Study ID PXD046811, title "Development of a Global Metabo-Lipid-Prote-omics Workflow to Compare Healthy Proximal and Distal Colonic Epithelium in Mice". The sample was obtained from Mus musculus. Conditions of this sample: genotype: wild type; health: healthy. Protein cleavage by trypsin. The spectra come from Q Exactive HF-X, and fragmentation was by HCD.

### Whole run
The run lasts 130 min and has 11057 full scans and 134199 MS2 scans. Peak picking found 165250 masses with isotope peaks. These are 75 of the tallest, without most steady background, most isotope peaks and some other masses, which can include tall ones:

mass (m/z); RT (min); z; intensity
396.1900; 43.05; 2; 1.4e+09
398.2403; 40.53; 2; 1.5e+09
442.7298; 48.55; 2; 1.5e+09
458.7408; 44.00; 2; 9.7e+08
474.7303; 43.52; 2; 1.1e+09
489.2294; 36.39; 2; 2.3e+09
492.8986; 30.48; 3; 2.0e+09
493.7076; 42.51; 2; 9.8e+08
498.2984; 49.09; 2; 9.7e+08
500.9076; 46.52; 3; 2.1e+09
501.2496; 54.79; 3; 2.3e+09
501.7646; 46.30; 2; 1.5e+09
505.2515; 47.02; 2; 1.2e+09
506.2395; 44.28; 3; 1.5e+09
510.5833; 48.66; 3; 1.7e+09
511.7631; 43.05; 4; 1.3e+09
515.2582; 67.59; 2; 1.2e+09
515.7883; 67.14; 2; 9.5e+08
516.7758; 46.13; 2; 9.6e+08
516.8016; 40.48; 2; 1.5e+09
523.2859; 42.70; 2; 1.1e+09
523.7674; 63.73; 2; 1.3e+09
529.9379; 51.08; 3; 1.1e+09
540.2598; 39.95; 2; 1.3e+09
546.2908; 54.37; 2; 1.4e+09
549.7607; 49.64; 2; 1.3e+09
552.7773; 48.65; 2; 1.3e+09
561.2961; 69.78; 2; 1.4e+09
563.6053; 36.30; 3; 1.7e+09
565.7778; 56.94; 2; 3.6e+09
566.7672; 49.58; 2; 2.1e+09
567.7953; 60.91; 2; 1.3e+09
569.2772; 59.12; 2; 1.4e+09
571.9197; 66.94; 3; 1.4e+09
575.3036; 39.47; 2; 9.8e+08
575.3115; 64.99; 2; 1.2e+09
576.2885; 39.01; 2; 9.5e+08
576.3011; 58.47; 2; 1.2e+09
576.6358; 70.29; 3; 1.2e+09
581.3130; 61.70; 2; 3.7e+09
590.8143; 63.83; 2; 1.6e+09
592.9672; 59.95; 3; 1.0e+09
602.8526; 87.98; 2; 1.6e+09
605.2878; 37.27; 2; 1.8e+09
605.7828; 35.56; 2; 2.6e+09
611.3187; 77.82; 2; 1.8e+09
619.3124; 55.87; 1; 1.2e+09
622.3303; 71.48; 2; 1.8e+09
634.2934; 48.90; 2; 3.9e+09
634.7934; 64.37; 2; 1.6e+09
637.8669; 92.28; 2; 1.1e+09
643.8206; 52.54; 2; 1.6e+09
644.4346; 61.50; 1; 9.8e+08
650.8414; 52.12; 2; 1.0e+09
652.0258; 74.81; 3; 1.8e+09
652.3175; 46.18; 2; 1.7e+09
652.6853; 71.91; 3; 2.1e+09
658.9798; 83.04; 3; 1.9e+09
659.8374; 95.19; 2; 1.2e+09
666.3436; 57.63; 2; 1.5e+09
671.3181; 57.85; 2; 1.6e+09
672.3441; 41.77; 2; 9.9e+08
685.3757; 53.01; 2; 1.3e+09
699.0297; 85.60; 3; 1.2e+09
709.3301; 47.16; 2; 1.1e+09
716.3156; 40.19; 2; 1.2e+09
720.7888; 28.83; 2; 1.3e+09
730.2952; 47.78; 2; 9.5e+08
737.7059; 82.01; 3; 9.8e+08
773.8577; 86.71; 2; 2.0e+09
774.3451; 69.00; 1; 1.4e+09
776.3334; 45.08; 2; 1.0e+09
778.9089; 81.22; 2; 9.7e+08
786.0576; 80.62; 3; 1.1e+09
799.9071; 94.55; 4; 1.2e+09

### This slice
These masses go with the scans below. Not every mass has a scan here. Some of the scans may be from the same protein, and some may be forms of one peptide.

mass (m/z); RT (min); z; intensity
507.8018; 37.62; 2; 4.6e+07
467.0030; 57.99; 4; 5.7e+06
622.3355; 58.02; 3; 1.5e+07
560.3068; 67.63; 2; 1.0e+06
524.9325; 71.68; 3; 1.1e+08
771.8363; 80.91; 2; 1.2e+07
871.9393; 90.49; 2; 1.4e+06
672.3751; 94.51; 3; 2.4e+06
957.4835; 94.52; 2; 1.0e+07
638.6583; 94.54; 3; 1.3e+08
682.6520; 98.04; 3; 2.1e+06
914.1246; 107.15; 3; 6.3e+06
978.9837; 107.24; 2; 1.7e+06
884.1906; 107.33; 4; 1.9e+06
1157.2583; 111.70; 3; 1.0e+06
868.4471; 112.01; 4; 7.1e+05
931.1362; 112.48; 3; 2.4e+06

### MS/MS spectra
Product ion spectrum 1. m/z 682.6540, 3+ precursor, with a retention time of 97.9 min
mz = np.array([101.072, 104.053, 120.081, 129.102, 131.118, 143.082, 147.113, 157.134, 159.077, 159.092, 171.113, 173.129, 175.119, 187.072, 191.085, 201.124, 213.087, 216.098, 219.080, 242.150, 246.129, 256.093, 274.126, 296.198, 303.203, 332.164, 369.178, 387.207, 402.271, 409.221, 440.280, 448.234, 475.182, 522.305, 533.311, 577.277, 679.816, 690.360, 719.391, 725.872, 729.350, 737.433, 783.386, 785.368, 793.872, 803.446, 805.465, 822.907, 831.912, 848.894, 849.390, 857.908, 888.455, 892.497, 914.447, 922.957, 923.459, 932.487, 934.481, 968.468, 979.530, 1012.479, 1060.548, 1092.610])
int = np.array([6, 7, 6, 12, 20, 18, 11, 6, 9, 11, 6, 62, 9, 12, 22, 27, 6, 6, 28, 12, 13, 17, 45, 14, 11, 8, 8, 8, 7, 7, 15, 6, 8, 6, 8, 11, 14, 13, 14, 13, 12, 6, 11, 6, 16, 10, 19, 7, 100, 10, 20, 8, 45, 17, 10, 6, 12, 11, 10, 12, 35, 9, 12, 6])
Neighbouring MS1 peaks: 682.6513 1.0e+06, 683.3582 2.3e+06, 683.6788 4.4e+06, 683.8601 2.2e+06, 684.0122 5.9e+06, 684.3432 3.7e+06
Ion assignments: 175.119 -> y1 +R; 409.221 -> y3 +SF; 522.305 -> y4 +L; 737.433 -> y6 +SK; 679.816 -> y11++; 729.350 -> y12++ +V; 793.872 -> y13++ +E; 857.908 -> y14++ +Q; 914.447 -> y15++ +I; 219.080 -> b2 +SM; 332.164 -> b3 +I; 848.894 -> y14-H2O++; 849.390 -> y14-NH3++; 191.085 -> a2; 101.072 -> imm(Q); 104.053 -> imm(M); 120.081 -> imm(F)
Rank 1: SMIQEVDEDFDSKLSFR, probability 99%
Further peaks fit a co-eluting peptide: DASLSSPVMLAFK [z=2] - 147.113 -> y1; 187.072 -> b2; 805.465 -> y7; 892.497 -> y8; 979.530 -> y9; 1092.610 -> y10

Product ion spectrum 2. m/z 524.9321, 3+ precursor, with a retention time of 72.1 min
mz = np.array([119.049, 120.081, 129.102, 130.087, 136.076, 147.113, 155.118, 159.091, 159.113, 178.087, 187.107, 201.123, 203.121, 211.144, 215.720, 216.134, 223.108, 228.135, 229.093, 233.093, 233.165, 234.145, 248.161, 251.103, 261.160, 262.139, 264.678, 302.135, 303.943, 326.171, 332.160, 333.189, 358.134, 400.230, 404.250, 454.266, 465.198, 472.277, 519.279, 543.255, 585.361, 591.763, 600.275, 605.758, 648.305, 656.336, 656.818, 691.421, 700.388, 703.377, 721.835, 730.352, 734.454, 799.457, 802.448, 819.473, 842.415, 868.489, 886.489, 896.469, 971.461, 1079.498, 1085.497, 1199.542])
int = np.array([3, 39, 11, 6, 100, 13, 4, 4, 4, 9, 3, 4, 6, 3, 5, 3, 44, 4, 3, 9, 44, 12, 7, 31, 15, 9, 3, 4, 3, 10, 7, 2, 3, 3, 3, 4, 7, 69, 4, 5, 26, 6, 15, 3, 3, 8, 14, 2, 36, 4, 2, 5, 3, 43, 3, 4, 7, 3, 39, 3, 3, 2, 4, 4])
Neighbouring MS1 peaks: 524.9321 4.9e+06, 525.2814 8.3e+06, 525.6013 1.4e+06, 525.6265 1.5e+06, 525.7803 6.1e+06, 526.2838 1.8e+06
Ion assignments: 147.113 -> y1 +K; 234.145 -> y2 +S; 404.250 -> y4 +AV; 519.279 -> y5 +D; 656.336 -> y6 +H; 842.415 -> y7 +W; 971.461 -> y8 +E; 1085.497 -> y9 +N; 543.255 -> y9++; 1199.542 -> y10 +N; 600.275 -> y10++; 656.818 -> y11++ +I; 730.352 -> y12++ +F; 261.160 -> b2 +LF; 129.102 -> y1-H2O; 130.087 -> y1-NH3; 216.134 -> y2-H2O; 591.763 -> y10-NH3++; 648.305 -> y11-NH3++; 721.835 -> y12-NH3++; 233.165 -> a2; 358.134 -> int. NNE; 120.081 -> imm(F); 159.091 -> imm(W)
Rank 1: LFINNEWHDAVSK, probability 99%
Further peaks fit a co-eluting peptide: YSVDIPLDK [z=2] - 251.103 -> b2; 262.139 -> y2; 465.198 -> b4; 472.277 -> y4; 585.361 -> y5; 700.388 -> y6; 799.457 -> y7; 886.489 -> y8

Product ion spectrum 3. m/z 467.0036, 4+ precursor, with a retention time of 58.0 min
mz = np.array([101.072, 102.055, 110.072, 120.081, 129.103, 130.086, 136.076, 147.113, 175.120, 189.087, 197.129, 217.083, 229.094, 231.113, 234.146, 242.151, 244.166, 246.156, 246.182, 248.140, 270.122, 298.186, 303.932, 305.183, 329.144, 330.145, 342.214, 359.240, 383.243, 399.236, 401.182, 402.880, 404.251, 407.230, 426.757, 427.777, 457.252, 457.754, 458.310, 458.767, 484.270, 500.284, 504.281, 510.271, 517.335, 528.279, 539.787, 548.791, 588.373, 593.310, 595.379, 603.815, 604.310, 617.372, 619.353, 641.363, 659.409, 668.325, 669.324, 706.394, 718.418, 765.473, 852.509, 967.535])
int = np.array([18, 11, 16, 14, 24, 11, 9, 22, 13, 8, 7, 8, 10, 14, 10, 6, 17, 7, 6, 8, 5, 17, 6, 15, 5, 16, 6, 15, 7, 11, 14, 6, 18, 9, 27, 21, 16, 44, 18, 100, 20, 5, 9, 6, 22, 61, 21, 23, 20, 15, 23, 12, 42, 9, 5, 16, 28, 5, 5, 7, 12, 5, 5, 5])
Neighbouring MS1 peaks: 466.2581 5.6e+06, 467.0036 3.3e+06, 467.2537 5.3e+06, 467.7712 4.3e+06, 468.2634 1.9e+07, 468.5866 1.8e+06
Ion assignments: 175.120 -> y1 +R; 246.156 -> y2 +A; 359.240 -> y3 +L; 458.310 -> y4 +V; 298.186 -> y5++ +H; 765.473 -> y7 +GL; 383.243 -> y7++; 852.509 -> y8 +S; 426.757 -> y8++; 967.535 -> y9 +D; 484.270 -> y9++; 548.791 -> y10++ +E; 342.214 -> b4; 399.236 -> b5 +G; 528.279 -> b6 +E; 641.363 -> b7 +L; 539.787 -> y10-H2O++; 603.815 -> y11-H2O++; 604.310 -> y11-NH3++; 510.271 -> b6-H2O; 500.284 -> a6; 329.144 -> int. AAGE; 101.072 -> imm(Q); 102.055 -> imm(E); 110.072 -> imm(H)
Rank 1: KAAAGELQEDSGLHVLAR, probability 99%
Further peaks fit a co-eluting peptide: QFAALVASK [z=2] - 147.113 -> y1; 234.146 -> y2; 305.183 -> y3; 404.251 -> y4; 517.335 -> y5; 588.373 -> y6; 659.409 -> y7

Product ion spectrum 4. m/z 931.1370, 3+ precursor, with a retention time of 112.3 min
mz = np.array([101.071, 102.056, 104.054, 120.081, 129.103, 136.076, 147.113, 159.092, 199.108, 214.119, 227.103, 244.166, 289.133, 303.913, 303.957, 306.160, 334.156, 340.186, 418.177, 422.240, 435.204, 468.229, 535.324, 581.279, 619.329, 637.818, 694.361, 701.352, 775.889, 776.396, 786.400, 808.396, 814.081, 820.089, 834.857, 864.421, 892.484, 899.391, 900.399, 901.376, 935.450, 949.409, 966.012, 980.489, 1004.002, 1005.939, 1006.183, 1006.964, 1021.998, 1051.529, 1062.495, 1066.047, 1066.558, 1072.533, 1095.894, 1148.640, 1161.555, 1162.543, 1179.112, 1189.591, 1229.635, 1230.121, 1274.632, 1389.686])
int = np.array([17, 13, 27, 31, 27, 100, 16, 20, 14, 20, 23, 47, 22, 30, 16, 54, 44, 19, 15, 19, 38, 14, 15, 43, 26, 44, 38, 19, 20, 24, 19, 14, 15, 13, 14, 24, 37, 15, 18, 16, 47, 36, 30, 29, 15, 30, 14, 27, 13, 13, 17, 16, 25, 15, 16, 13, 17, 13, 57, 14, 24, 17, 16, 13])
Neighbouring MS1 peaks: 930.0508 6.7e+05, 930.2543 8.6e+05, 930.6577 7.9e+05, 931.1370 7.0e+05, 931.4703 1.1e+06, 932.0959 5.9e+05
Ion assignments: 147.113 -> y1 +K; 422.240 -> y3 +FQ; 535.324 -> y4 +L; 892.484 -> y17++; 966.012 -> y18++ +F; 1066.047 -> y20++ +AE; 1179.112 -> y22++ +PE; 786.400 -> y22+++; 1229.635 -> y23++ +T; 820.089 -> y23+++; 334.156 -> b2 +WF; 435.204 -> b3 +T; 129.103 -> y1-H2O; 306.160 -> a2; 101.071 -> imm(Q); 102.056 -> imm(E); 120.081 -> imm(F); 159.092 -> imm(W); 1066.558 -> y20++ isotope
Rank 1: WFTPEAEFPLC[Carbamidomethyl]GHATLASAAVLFQK, probability 90%

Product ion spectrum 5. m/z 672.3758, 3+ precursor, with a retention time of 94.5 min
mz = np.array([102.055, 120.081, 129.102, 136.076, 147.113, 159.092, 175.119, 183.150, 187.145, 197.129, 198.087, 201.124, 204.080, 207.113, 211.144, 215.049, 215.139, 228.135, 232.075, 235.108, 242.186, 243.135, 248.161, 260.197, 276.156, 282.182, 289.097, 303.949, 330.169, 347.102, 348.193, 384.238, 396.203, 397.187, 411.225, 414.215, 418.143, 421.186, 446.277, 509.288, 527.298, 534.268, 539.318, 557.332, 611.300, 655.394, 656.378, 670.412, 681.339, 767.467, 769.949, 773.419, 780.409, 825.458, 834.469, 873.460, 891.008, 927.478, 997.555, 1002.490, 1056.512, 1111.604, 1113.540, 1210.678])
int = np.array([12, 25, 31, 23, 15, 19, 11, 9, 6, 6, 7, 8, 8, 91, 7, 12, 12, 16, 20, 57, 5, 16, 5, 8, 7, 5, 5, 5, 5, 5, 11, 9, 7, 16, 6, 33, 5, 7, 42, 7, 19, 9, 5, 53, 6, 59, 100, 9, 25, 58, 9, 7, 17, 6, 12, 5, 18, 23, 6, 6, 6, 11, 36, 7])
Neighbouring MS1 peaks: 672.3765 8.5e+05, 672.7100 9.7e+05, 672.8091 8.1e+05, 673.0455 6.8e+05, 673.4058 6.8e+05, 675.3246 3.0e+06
Ion assignments: 147.113 -> y1 +K; 276.156 -> y2 +E; 557.332 -> y5 +PAI; 670.412 -> y6 +L; 767.467 -> y7 +P; 384.238 -> y7++; 997.555 -> y9 +TE; 1111.604 -> y10 +N; 1210.678 -> y11 +V; 769.949 -> y14++ +SLK; 834.469 -> y15++ +E; 891.008 -> y16++ +L; 235.108 -> b2 +SF; 348.193 -> b3 +L; 129.102 -> y1-H2O; 539.318 -> y5-H2O; 825.458 -> y15-H2O++; 207.113 -> a2; 282.182 -> int. LPA; 330.169 -> int. LES; 411.225 -> int. PAIE; 102.055 -> imm(E); 120.081 -> imm(F)
Rank 1: SFLESLKVNTEPLPAIEK, probability 99%

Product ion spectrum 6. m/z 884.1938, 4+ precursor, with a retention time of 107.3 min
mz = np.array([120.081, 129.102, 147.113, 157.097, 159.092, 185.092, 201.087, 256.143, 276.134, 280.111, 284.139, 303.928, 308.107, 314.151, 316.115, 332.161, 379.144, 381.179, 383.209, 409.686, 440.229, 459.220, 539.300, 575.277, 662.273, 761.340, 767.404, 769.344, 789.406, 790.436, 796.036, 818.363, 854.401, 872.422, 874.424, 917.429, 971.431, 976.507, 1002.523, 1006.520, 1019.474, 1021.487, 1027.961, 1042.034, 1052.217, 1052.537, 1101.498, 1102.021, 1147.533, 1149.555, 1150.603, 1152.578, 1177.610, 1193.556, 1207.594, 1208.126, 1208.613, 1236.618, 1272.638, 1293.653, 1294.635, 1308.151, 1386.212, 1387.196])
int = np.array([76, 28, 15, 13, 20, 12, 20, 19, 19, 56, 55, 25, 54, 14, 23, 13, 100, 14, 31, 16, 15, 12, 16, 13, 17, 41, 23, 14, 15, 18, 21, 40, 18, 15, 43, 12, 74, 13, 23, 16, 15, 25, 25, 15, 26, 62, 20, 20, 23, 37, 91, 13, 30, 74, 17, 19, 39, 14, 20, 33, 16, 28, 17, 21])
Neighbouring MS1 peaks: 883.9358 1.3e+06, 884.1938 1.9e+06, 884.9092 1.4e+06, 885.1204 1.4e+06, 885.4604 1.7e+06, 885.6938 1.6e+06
Ion assignments: 147.113 -> y1 +K; 790.436 -> y7; 976.507 -> y8 +W; 1236.618 -> y10 +PY; 1293.653 -> y11 +G; 1052.537 -> y19++; 1150.603 -> y21++ +PV; 767.404 -> y21+++; 1208.126 -> y22++ +D; 1272.638 -> y23++ +E; 1308.151 -> y24++ +A; 872.422 -> y24+++; 1386.212 -> y26++ +GV; 308.107 -> b2 +C[Carbamidomethyl]F; 379.144 -> b3 +A; 662.273 -> b5 +PW; 761.340 -> b6 +V; 818.363 -> b7 +G; 917.429 -> b8 +V; 129.102 -> y1-H2O; 280.111 -> a2; 157.097 -> int. VG; 201.087 -> int. AE; 256.143 -> int. PW-CO; 284.139 -> int. PW; 316.115 -> int. AED; 383.209 -> int. PWV; 440.229 -> int. PWVG; 539.300 -> int. PWVGV; 120.081 -> imm(F); 159.092 -> imm(W)
Rank 1: C[Carbamidomethyl]FAPWVGVAEDPVTGSTHTLLGPYWSEELGKK at M+2, probability 90%

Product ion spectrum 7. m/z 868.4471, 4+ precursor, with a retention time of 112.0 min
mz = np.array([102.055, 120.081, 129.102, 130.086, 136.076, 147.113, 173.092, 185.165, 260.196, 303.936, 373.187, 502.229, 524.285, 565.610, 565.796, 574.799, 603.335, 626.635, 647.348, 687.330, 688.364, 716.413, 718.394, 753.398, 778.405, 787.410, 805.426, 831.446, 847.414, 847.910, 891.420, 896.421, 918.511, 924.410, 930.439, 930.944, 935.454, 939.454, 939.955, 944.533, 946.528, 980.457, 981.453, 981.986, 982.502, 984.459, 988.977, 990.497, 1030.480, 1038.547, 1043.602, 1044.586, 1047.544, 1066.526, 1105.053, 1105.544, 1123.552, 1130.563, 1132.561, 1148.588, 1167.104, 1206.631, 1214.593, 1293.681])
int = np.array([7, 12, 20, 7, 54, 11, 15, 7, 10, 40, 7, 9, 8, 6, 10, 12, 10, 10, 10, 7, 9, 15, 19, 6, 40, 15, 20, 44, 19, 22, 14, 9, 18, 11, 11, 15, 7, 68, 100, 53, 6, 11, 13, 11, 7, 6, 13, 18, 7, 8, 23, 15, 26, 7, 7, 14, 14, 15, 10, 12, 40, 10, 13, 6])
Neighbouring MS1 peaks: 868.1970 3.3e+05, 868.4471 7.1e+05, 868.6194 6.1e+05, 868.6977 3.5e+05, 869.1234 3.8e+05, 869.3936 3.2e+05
Ion assignments: 147.113 -> y1 +K; 260.196 -> y2 +I; 603.335 -> y5 +DEV; 716.413 -> y6 +L; 831.446 -> y7 +D; 944.533 -> y8 +L; 1043.602 -> y9 +V; 1293.681 -> y11 +SY; 1105.544 -> y19++; 647.348 -> b5; 718.394 -> b6 +A; 805.426 -> b7 +S; 918.511 -> b8 +L; 1047.544 -> b9 +E; 524.285 -> b9++; 1148.588 -> b10 +T; 574.799 -> b10++; 1214.593 -> b21++; 129.102 -> y1-H2O; 130.086 -> y1-NH3; 787.410 -> b7-H2O; 1130.563 -> b10-H2O; 565.796 -> b10-H2O++; 373.187 -> int. PFQ; 502.229 -> int. PFQE; 102.055 -> imm(E); 120.081 -> imm(F); 136.076 -> imm(Y)
Rank 1: DRVYLASLETLDN[Deamidated]GKPFQESYVLDLDEVIK, probability 80%

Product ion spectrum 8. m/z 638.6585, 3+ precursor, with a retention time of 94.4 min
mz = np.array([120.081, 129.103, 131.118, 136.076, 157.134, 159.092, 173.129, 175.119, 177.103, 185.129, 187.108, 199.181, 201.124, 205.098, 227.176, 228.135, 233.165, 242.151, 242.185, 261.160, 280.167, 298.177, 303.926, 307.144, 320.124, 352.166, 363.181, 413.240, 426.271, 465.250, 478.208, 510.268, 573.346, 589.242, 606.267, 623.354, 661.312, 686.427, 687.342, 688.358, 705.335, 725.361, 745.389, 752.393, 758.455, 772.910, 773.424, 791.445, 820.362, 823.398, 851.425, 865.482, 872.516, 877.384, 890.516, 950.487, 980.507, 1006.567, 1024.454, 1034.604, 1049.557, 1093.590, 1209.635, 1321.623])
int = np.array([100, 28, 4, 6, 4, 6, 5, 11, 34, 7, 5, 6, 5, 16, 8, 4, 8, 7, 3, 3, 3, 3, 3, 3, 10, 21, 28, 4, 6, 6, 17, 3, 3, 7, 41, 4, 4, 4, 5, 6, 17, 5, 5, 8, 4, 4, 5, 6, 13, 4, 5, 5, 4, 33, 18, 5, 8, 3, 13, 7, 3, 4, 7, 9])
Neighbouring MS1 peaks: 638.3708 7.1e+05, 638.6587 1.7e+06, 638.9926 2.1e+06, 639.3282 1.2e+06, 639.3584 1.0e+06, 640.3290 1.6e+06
Ion assignments: 175.119 -> y1 +R; 363.181 -> y3 +GM; 478.208 -> y4 +D; 606.267 -> y5 +Q; 705.335 -> y6 +V; 820.362 -> y7 +D; 877.384 -> y8 +G; 1024.454 -> y9 +F; 1321.623 -> y12 +PTV; 661.312 -> y12++; 725.361 -> y13++ +K; 205.098 -> b2 +GF; 352.166 -> b3 +F; 465.250 -> b4 +I; 791.445 -> b7 +KPT; 890.516 -> b8 +V; 1209.635 -> b11 +FGD; 589.242 -> y5-NH3; 177.103 -> a2; 173.129 -> int. TV-CO; 201.124 -> int. TV; 228.135 -> int. VQ; 233.165 -> int. FI-CO; 242.185 -> int. IK; 261.160 -> int. FI; 280.167 -> int. PTV-H2O; 298.177 -> int. PTV; 320.124 -> int. FGD; 426.271 -> int. KPTV; 120.081 -> imm(F)
Rank 1: GFFIKPTVFGDVQDGMR, probability 99%
Further peaks fit a co-eluting peptide: LALDIEIATYR [z=2] - 185.129 -> b2; 413.240 -> b4; 510.268 -> y4; 623.354 -> y5; 752.393 -> y6; 865.482 -> y7; 980.507 -> y8; 1093.590 -> y9

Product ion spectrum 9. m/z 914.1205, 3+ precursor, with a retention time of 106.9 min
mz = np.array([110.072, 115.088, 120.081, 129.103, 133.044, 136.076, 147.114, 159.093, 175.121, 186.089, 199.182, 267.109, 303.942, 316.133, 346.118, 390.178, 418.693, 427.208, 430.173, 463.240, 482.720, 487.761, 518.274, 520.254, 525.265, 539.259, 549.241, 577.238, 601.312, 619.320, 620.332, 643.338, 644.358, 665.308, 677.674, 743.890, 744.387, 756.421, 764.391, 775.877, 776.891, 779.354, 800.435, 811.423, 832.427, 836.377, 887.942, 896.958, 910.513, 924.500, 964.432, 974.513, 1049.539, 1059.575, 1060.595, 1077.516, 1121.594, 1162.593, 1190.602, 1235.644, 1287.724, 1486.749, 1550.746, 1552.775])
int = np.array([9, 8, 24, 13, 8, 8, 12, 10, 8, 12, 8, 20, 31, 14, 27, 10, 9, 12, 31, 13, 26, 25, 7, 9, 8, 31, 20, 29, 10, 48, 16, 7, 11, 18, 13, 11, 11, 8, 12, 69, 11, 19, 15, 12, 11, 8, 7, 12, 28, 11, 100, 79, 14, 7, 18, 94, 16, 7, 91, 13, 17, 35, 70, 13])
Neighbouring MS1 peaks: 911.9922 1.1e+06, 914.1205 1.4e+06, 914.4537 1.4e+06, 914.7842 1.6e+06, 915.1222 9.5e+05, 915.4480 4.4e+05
Ion assignments: 147.114 -> y1 +K; 518.274 -> y4 +QGW; 665.308 -> y5 +M[Oxidation]; 764.391 -> y6 +V; 974.513 -> y8 +PL; 487.761 -> y8++; 1121.594 -> y9 +F; 1235.644 -> y10 +N; 1550.746 -> y12 +PW[Dioxidation]; 775.877 -> y12++; 832.427 -> y13++ +I; 267.109 -> b2 +HE; 520.254 -> b5 +PVG; 619.320 -> b6 +V; 779.354 -> b7 +C[Carbamidomethyl]; 390.178 -> b7++; 836.377 -> b8 +G; 418.693 -> b8++; 964.432 -> b9 +Q; 482.720 -> b9++; 1077.516 -> b10 +I; 539.259 -> b10++; 1190.602 -> b11 +I; 129.103 -> y1-H2O; 910.513 -> y8-CH4SO; 1486.749 -> y12-CH4SO; 601.312 -> b6-H2O; 186.089 -> int. GQ; 316.133 -> int. PW[Dioxidation]; 346.118 -> int. C[Carbamidomethyl]GQ; 430.173 -> int. PW[Dioxidation]N; 577.238 -> int. PW[Dioxidation]NF; 110.072 -> imm(H); 120.081 -> imm(F); 133.044 -> imm(C(cam)); 159.093 -> imm(W)
Rank 1: HEPVGVC[Carbamidomethyl]GQIIPW[Dioxidation]NFPLVM[Oxidation]QGWK, probability 85%

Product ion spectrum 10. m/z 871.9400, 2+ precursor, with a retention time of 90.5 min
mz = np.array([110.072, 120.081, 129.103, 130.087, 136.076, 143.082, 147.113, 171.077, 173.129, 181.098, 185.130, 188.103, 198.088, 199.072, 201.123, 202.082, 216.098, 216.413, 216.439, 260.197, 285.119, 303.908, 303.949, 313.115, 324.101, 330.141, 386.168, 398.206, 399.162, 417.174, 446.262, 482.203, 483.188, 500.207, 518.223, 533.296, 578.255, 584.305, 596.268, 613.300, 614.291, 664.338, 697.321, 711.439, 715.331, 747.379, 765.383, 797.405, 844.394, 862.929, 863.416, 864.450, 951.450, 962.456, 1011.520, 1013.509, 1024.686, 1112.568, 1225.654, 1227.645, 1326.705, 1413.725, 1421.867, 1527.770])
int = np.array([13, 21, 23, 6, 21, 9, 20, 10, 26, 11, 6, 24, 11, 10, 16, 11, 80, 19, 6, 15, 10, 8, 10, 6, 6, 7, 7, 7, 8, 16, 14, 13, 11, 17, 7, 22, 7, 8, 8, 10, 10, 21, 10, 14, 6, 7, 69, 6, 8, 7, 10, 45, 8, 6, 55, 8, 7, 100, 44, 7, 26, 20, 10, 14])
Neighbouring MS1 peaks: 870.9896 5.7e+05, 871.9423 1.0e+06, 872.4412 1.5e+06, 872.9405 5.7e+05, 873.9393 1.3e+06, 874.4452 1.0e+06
Ion assignments: 147.113 -> y1 +K; 260.197 -> y2 +L; 446.262 -> y4 +GE; 533.296 -> y5 +S; 664.338 -> y6 +M; 765.383 -> y7 +T; 864.450 -> y8 +V; 1011.520 -> y9 +F; 1112.568 -> y10 +T; 1225.654 -> y11 +L; 1326.705 -> y12 +T; 1413.725 -> y13 +S; 1527.770 -> y14 +N; 216.098 -> b2 +NT; 330.141 -> b3 +N; 417.174 -> b4 +S; 518.223 -> b5 +T; 129.103 -> y1-H2O; 130.087 -> y1-NH3; 747.379 -> y7-H2O; 198.088 -> b2-H2O; 199.072 -> b2-NH3; 313.115 -> b3-NH3; 399.162 -> b4-H2O; 500.207 -> b5-H2O; 613.300 -> b6-H2O; 715.331 -> b7-NH3; 188.103 -> a2; 862.929 -> p-H2O++; 863.416 -> p-NH3++; 173.129 -> int. VT-CO; 201.123 -> int. VT; 202.082 -> int. NS; 120.081 -> imm(F)
Rank 1: NTNSTLTFVTMSGELK, probability 99%

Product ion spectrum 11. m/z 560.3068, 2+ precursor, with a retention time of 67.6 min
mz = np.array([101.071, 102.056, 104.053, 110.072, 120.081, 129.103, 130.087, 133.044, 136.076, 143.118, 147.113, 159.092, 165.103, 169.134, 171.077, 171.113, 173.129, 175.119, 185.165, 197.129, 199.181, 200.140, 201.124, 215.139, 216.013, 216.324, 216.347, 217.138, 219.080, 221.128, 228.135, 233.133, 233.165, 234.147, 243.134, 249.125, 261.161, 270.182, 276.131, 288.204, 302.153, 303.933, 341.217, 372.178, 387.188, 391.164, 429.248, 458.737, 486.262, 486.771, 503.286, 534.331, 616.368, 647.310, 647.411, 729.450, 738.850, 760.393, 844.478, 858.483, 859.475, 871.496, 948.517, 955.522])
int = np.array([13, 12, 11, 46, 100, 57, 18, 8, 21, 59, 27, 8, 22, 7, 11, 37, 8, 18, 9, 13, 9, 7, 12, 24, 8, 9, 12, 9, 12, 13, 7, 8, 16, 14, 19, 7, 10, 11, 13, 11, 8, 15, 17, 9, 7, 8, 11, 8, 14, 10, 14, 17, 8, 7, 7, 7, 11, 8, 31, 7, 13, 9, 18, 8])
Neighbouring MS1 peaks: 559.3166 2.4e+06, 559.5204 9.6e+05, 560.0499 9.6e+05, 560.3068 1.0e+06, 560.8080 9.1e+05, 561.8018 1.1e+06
Ion assignments: 147.113 -> y1 +K; 503.286 -> y4 +VQE; 616.368 -> y5 +L; 729.450 -> y6 +L; 844.478 -> y7 +D; 486.771 -> y8++ +Q; 276.131 -> b2 +FQ; 391.164 -> b3 +D; 129.103 -> y1-H2O; 130.087 -> y1-NH3; 387.188 -> y3-NH3; 486.262 -> y4-NH3; 955.522 -> y8-NH3; 341.217 -> int. LVQ; 101.071 -> imm(Q); 102.056 -> imm(E); 120.081 -> imm(F)
Rank 1: FQDLLVQEK, probability 99%

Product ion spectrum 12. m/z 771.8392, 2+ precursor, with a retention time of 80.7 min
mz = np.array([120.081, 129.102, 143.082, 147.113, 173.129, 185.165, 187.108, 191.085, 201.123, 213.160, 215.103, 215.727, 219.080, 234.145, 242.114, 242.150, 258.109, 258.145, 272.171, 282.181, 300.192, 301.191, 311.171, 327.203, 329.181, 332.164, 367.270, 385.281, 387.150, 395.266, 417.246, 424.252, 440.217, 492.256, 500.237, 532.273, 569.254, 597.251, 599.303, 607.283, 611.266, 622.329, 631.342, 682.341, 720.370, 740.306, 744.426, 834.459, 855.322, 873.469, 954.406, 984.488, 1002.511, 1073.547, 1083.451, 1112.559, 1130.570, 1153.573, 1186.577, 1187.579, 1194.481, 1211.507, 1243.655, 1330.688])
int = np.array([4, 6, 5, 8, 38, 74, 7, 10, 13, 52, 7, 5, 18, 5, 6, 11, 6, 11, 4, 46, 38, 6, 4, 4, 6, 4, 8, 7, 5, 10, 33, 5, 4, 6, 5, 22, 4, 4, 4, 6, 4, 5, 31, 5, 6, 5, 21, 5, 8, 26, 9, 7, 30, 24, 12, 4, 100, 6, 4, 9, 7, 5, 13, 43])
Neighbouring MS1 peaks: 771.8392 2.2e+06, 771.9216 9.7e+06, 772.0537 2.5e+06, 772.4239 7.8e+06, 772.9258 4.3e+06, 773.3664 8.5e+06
Ion assignments: 147.113 -> y1 +K; 234.145 -> y2 +S; 611.266 -> y5 +DFD; 740.306 -> y6 +E; 954.406 -> y8 +VD; 1083.451 -> y9 +E; 1211.507 -> y10 +Q; 219.080 -> b2 +SM; 332.164 -> b3 +I; 129.102 -> y1-H2O; 597.251 -> y10-H2O++; 191.085 -> a2; 120.081 -> imm(F)
Rank 1: SMIQEVDEDFDSK, probability 90%

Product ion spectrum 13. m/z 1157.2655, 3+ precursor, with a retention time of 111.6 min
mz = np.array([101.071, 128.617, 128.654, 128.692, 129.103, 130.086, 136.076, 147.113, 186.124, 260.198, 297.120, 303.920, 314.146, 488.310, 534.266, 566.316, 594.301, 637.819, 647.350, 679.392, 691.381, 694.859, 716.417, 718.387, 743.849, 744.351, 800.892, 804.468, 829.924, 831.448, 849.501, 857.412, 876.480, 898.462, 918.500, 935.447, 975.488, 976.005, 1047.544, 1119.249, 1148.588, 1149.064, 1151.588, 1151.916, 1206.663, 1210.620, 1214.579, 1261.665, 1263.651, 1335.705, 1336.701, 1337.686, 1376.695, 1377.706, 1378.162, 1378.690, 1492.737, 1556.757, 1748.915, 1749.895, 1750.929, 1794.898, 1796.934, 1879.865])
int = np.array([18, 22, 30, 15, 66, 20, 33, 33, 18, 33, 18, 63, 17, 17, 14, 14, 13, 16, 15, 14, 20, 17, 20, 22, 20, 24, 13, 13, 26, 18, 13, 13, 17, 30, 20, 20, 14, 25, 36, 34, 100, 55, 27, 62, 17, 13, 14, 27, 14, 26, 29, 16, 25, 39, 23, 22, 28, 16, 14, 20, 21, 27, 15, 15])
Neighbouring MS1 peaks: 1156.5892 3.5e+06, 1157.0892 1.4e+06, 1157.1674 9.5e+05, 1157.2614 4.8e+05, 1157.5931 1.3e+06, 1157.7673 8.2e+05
Ion assignments: 147.113 -> y1 +K; 260.198 -> y2 +I; 488.310 -> y4 +EV; 716.417 -> y6 +LD; 831.448 -> y7 +D; 1206.663 -> y10 +YVL; 1794.898 -> y15; 534.266 -> b4; 647.350 -> b5 +L; 718.387 -> b6 +A; 918.500 -> b8 +SL; 1047.544 -> b9 +E; 1148.588 -> b10 +T; 1261.665 -> b11 +L; 1376.695 -> b12 +D; 1263.651 -> b22++; 1377.706 -> b24++ +LD; 129.103 -> y1-H2O; 130.086 -> y1-NH3; 829.924 -> b15-NH3++; 1151.588 -> p-NH3+++; 101.071 -> imm(Q); 136.076 -> imm(Y); 1151.916 -> p-NH3+++ isotope
Rank 1: DRVYLASLETLDNGKPFQESYVLDLDEVIK, probability 98%

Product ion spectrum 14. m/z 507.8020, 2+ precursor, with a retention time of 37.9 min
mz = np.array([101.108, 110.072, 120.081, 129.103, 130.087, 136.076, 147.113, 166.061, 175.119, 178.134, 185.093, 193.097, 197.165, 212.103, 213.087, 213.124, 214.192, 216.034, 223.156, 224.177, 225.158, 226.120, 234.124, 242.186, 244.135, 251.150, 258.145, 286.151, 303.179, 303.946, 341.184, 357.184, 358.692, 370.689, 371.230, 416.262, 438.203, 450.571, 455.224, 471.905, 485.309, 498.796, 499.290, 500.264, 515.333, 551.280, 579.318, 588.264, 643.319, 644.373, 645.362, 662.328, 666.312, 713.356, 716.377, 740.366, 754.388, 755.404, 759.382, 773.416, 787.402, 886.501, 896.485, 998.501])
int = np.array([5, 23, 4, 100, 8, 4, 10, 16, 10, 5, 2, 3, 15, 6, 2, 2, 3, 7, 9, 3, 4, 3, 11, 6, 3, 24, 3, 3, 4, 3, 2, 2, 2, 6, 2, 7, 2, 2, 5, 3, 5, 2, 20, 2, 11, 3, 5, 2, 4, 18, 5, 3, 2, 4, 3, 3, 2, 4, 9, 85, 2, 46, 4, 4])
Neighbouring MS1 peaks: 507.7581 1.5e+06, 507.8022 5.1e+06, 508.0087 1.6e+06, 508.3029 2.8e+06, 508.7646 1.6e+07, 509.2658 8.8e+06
Ion assignments: 175.119 -> y1 +R; 303.179 -> y2 +Q; 416.262 -> y3 +I; 515.333 -> y4 +V; 644.373 -> y5 +E; 773.416 -> y6 +E; 886.501 -> y7 +I; 242.186 -> b2 +KI; 371.230 -> b3 +E; 286.151 -> y2-NH3; 755.404 -> y6-H2O; 224.177 -> b2-H2O; 225.158 -> b2-NH3; 101.108 -> a1; 214.192 -> a2; 498.796 -> p-H2O++; 499.290 -> p-NH3++
Rank 1: KIEEVIQR, probability 99%

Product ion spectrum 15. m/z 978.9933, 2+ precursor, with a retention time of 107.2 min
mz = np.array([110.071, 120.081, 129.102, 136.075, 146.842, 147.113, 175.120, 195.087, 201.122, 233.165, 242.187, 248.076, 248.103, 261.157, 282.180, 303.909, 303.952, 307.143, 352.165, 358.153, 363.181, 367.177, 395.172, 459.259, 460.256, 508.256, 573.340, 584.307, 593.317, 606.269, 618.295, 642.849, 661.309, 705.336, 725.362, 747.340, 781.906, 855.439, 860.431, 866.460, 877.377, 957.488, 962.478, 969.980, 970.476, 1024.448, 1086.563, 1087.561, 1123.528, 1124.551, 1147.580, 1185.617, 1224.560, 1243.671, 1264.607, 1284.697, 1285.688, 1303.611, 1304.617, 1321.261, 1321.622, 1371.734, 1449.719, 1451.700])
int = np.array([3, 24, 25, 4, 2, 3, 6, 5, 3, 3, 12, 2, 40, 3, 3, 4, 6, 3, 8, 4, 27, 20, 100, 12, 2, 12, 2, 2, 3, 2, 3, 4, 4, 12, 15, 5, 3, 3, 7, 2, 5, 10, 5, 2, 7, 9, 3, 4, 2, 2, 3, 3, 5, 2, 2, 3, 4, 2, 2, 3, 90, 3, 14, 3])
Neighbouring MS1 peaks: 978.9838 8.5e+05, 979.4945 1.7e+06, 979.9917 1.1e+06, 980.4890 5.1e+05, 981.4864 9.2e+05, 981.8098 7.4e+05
Against scan 8, the neutral mass is about 43.02 Da heavier. The peaks in common include scan 8's y3, y5, y6, y8, y9, y12, y12++ and y13++. Moved by the same mass: that scan's b4 to 508.256.
Ion assignments: 175.120 -> y1 +R; 363.181 -> y3 +GM; 606.269 -> y5 +QD; 705.336 -> y6 +V; 877.377 -> y8 +GD; 1024.448 -> y9 +F; 1123.528 -> y10 +V; 1224.560 -> y11 +T; 1321.622 -> y12 +P; 661.309 -> y12++; 1449.719 -> y13 +K; 725.362 -> y13++; 781.906 -> y14++ +I; 855.439 -> y15++ +F; 248.103 -> b2 +[Carbamyl]-GF; 395.172 -> b3 +F; 508.256 -> b4 +I; 1303.611 -> y12-H2O; 367.177 -> a3; 969.980 -> p-H2O++; 970.476 -> p-NH3++; 201.122 -> int. TV; 242.187 -> int. IK; 120.081 -> imm(F); 1304.617 -> y12-H2O isotope
Rank 1: [Carbamyl]-GFFIKPTVFGDVQDGMR, probability 90%

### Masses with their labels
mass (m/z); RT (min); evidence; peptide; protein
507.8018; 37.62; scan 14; KIEEVIQR; Aldh1b1
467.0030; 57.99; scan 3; KAAAGELQEDSGLHVLAR; a variant or close relative of Efhd2
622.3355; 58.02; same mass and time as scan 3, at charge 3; KAAAGELQEDSGLHVLAR; a variant or close relative of Efhd2
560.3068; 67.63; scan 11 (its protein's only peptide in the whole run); FQDLLVQEK; Chek2 (rests on one peptide)
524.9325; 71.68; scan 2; LFINNEWHDAVSK; Aldh1b1
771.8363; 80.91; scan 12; SMIQEVDEDFDSK; Efhd2
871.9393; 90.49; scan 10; NTNSTLTFVTMSGELK; Pbld2
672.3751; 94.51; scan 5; SFLESLKVNTEPLPAIEK; Pbld2 (or a close relative)
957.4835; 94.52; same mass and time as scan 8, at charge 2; GFFIKPTVFGDVQDGMR; Aldh1b1
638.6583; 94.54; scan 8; GFFIKPTVFGDVQDGMR; Aldh1b1
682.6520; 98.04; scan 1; SMIQEVDEDFDSKLSFR; Efhd2
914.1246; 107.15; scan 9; HEPVGVC[Carbamidomethyl]GQIIPW[Dioxidation]NFPLVM[Oxidation]QGWK; Aldh1b1
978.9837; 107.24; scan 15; [Carbamyl]-GFFIKPTVFGDVQDGMR; Aldh1b1
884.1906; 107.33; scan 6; C[Carbamidomethyl]FAPWVGVAEDPVTGSTHTLLGPYWSEELGKK at M+2; Pbld2
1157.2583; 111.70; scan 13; DRVYLASLETLDNGKPFQESYVLDLDEVIK; Aldh1b1
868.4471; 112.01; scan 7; DRVYLASLETLDN[Deamidated]GKPFQESYVLDLDEVIK (uncertain); Aldh1b1, if the peptide is right
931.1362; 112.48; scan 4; WFTPEAEFPLC[Carbamidomethyl]GHATLASAAVLFQK; Pbld2

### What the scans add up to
- Scans 1, 3 and 12: 3 peptides of EF-hand domain-containing protein D2 (Efhd2, Q9D8Y0) or of its close relatives.
- Scans 2, 8, 9, 13, 14 and 15: 5 peptides of Aldehyde dehydrogenase X, mitochondrial (Aldh1b1, Q9CZS1). These scans cover residues 41-53, 117-146, 175-197, 397-413 and 431-438 of its 519 residues. Scan 7 may belong here too.
- Scans 4, 5, 6 and 10: 4 peptides of Phenazine biosynthesis-like domain-containing protein 2 (Pbld2, Q9CXN7). These scans cover residues 69-93, 96-111, 172-189 and 217-248 of its 288 residues. 1 of the peptides could also come from a close relative.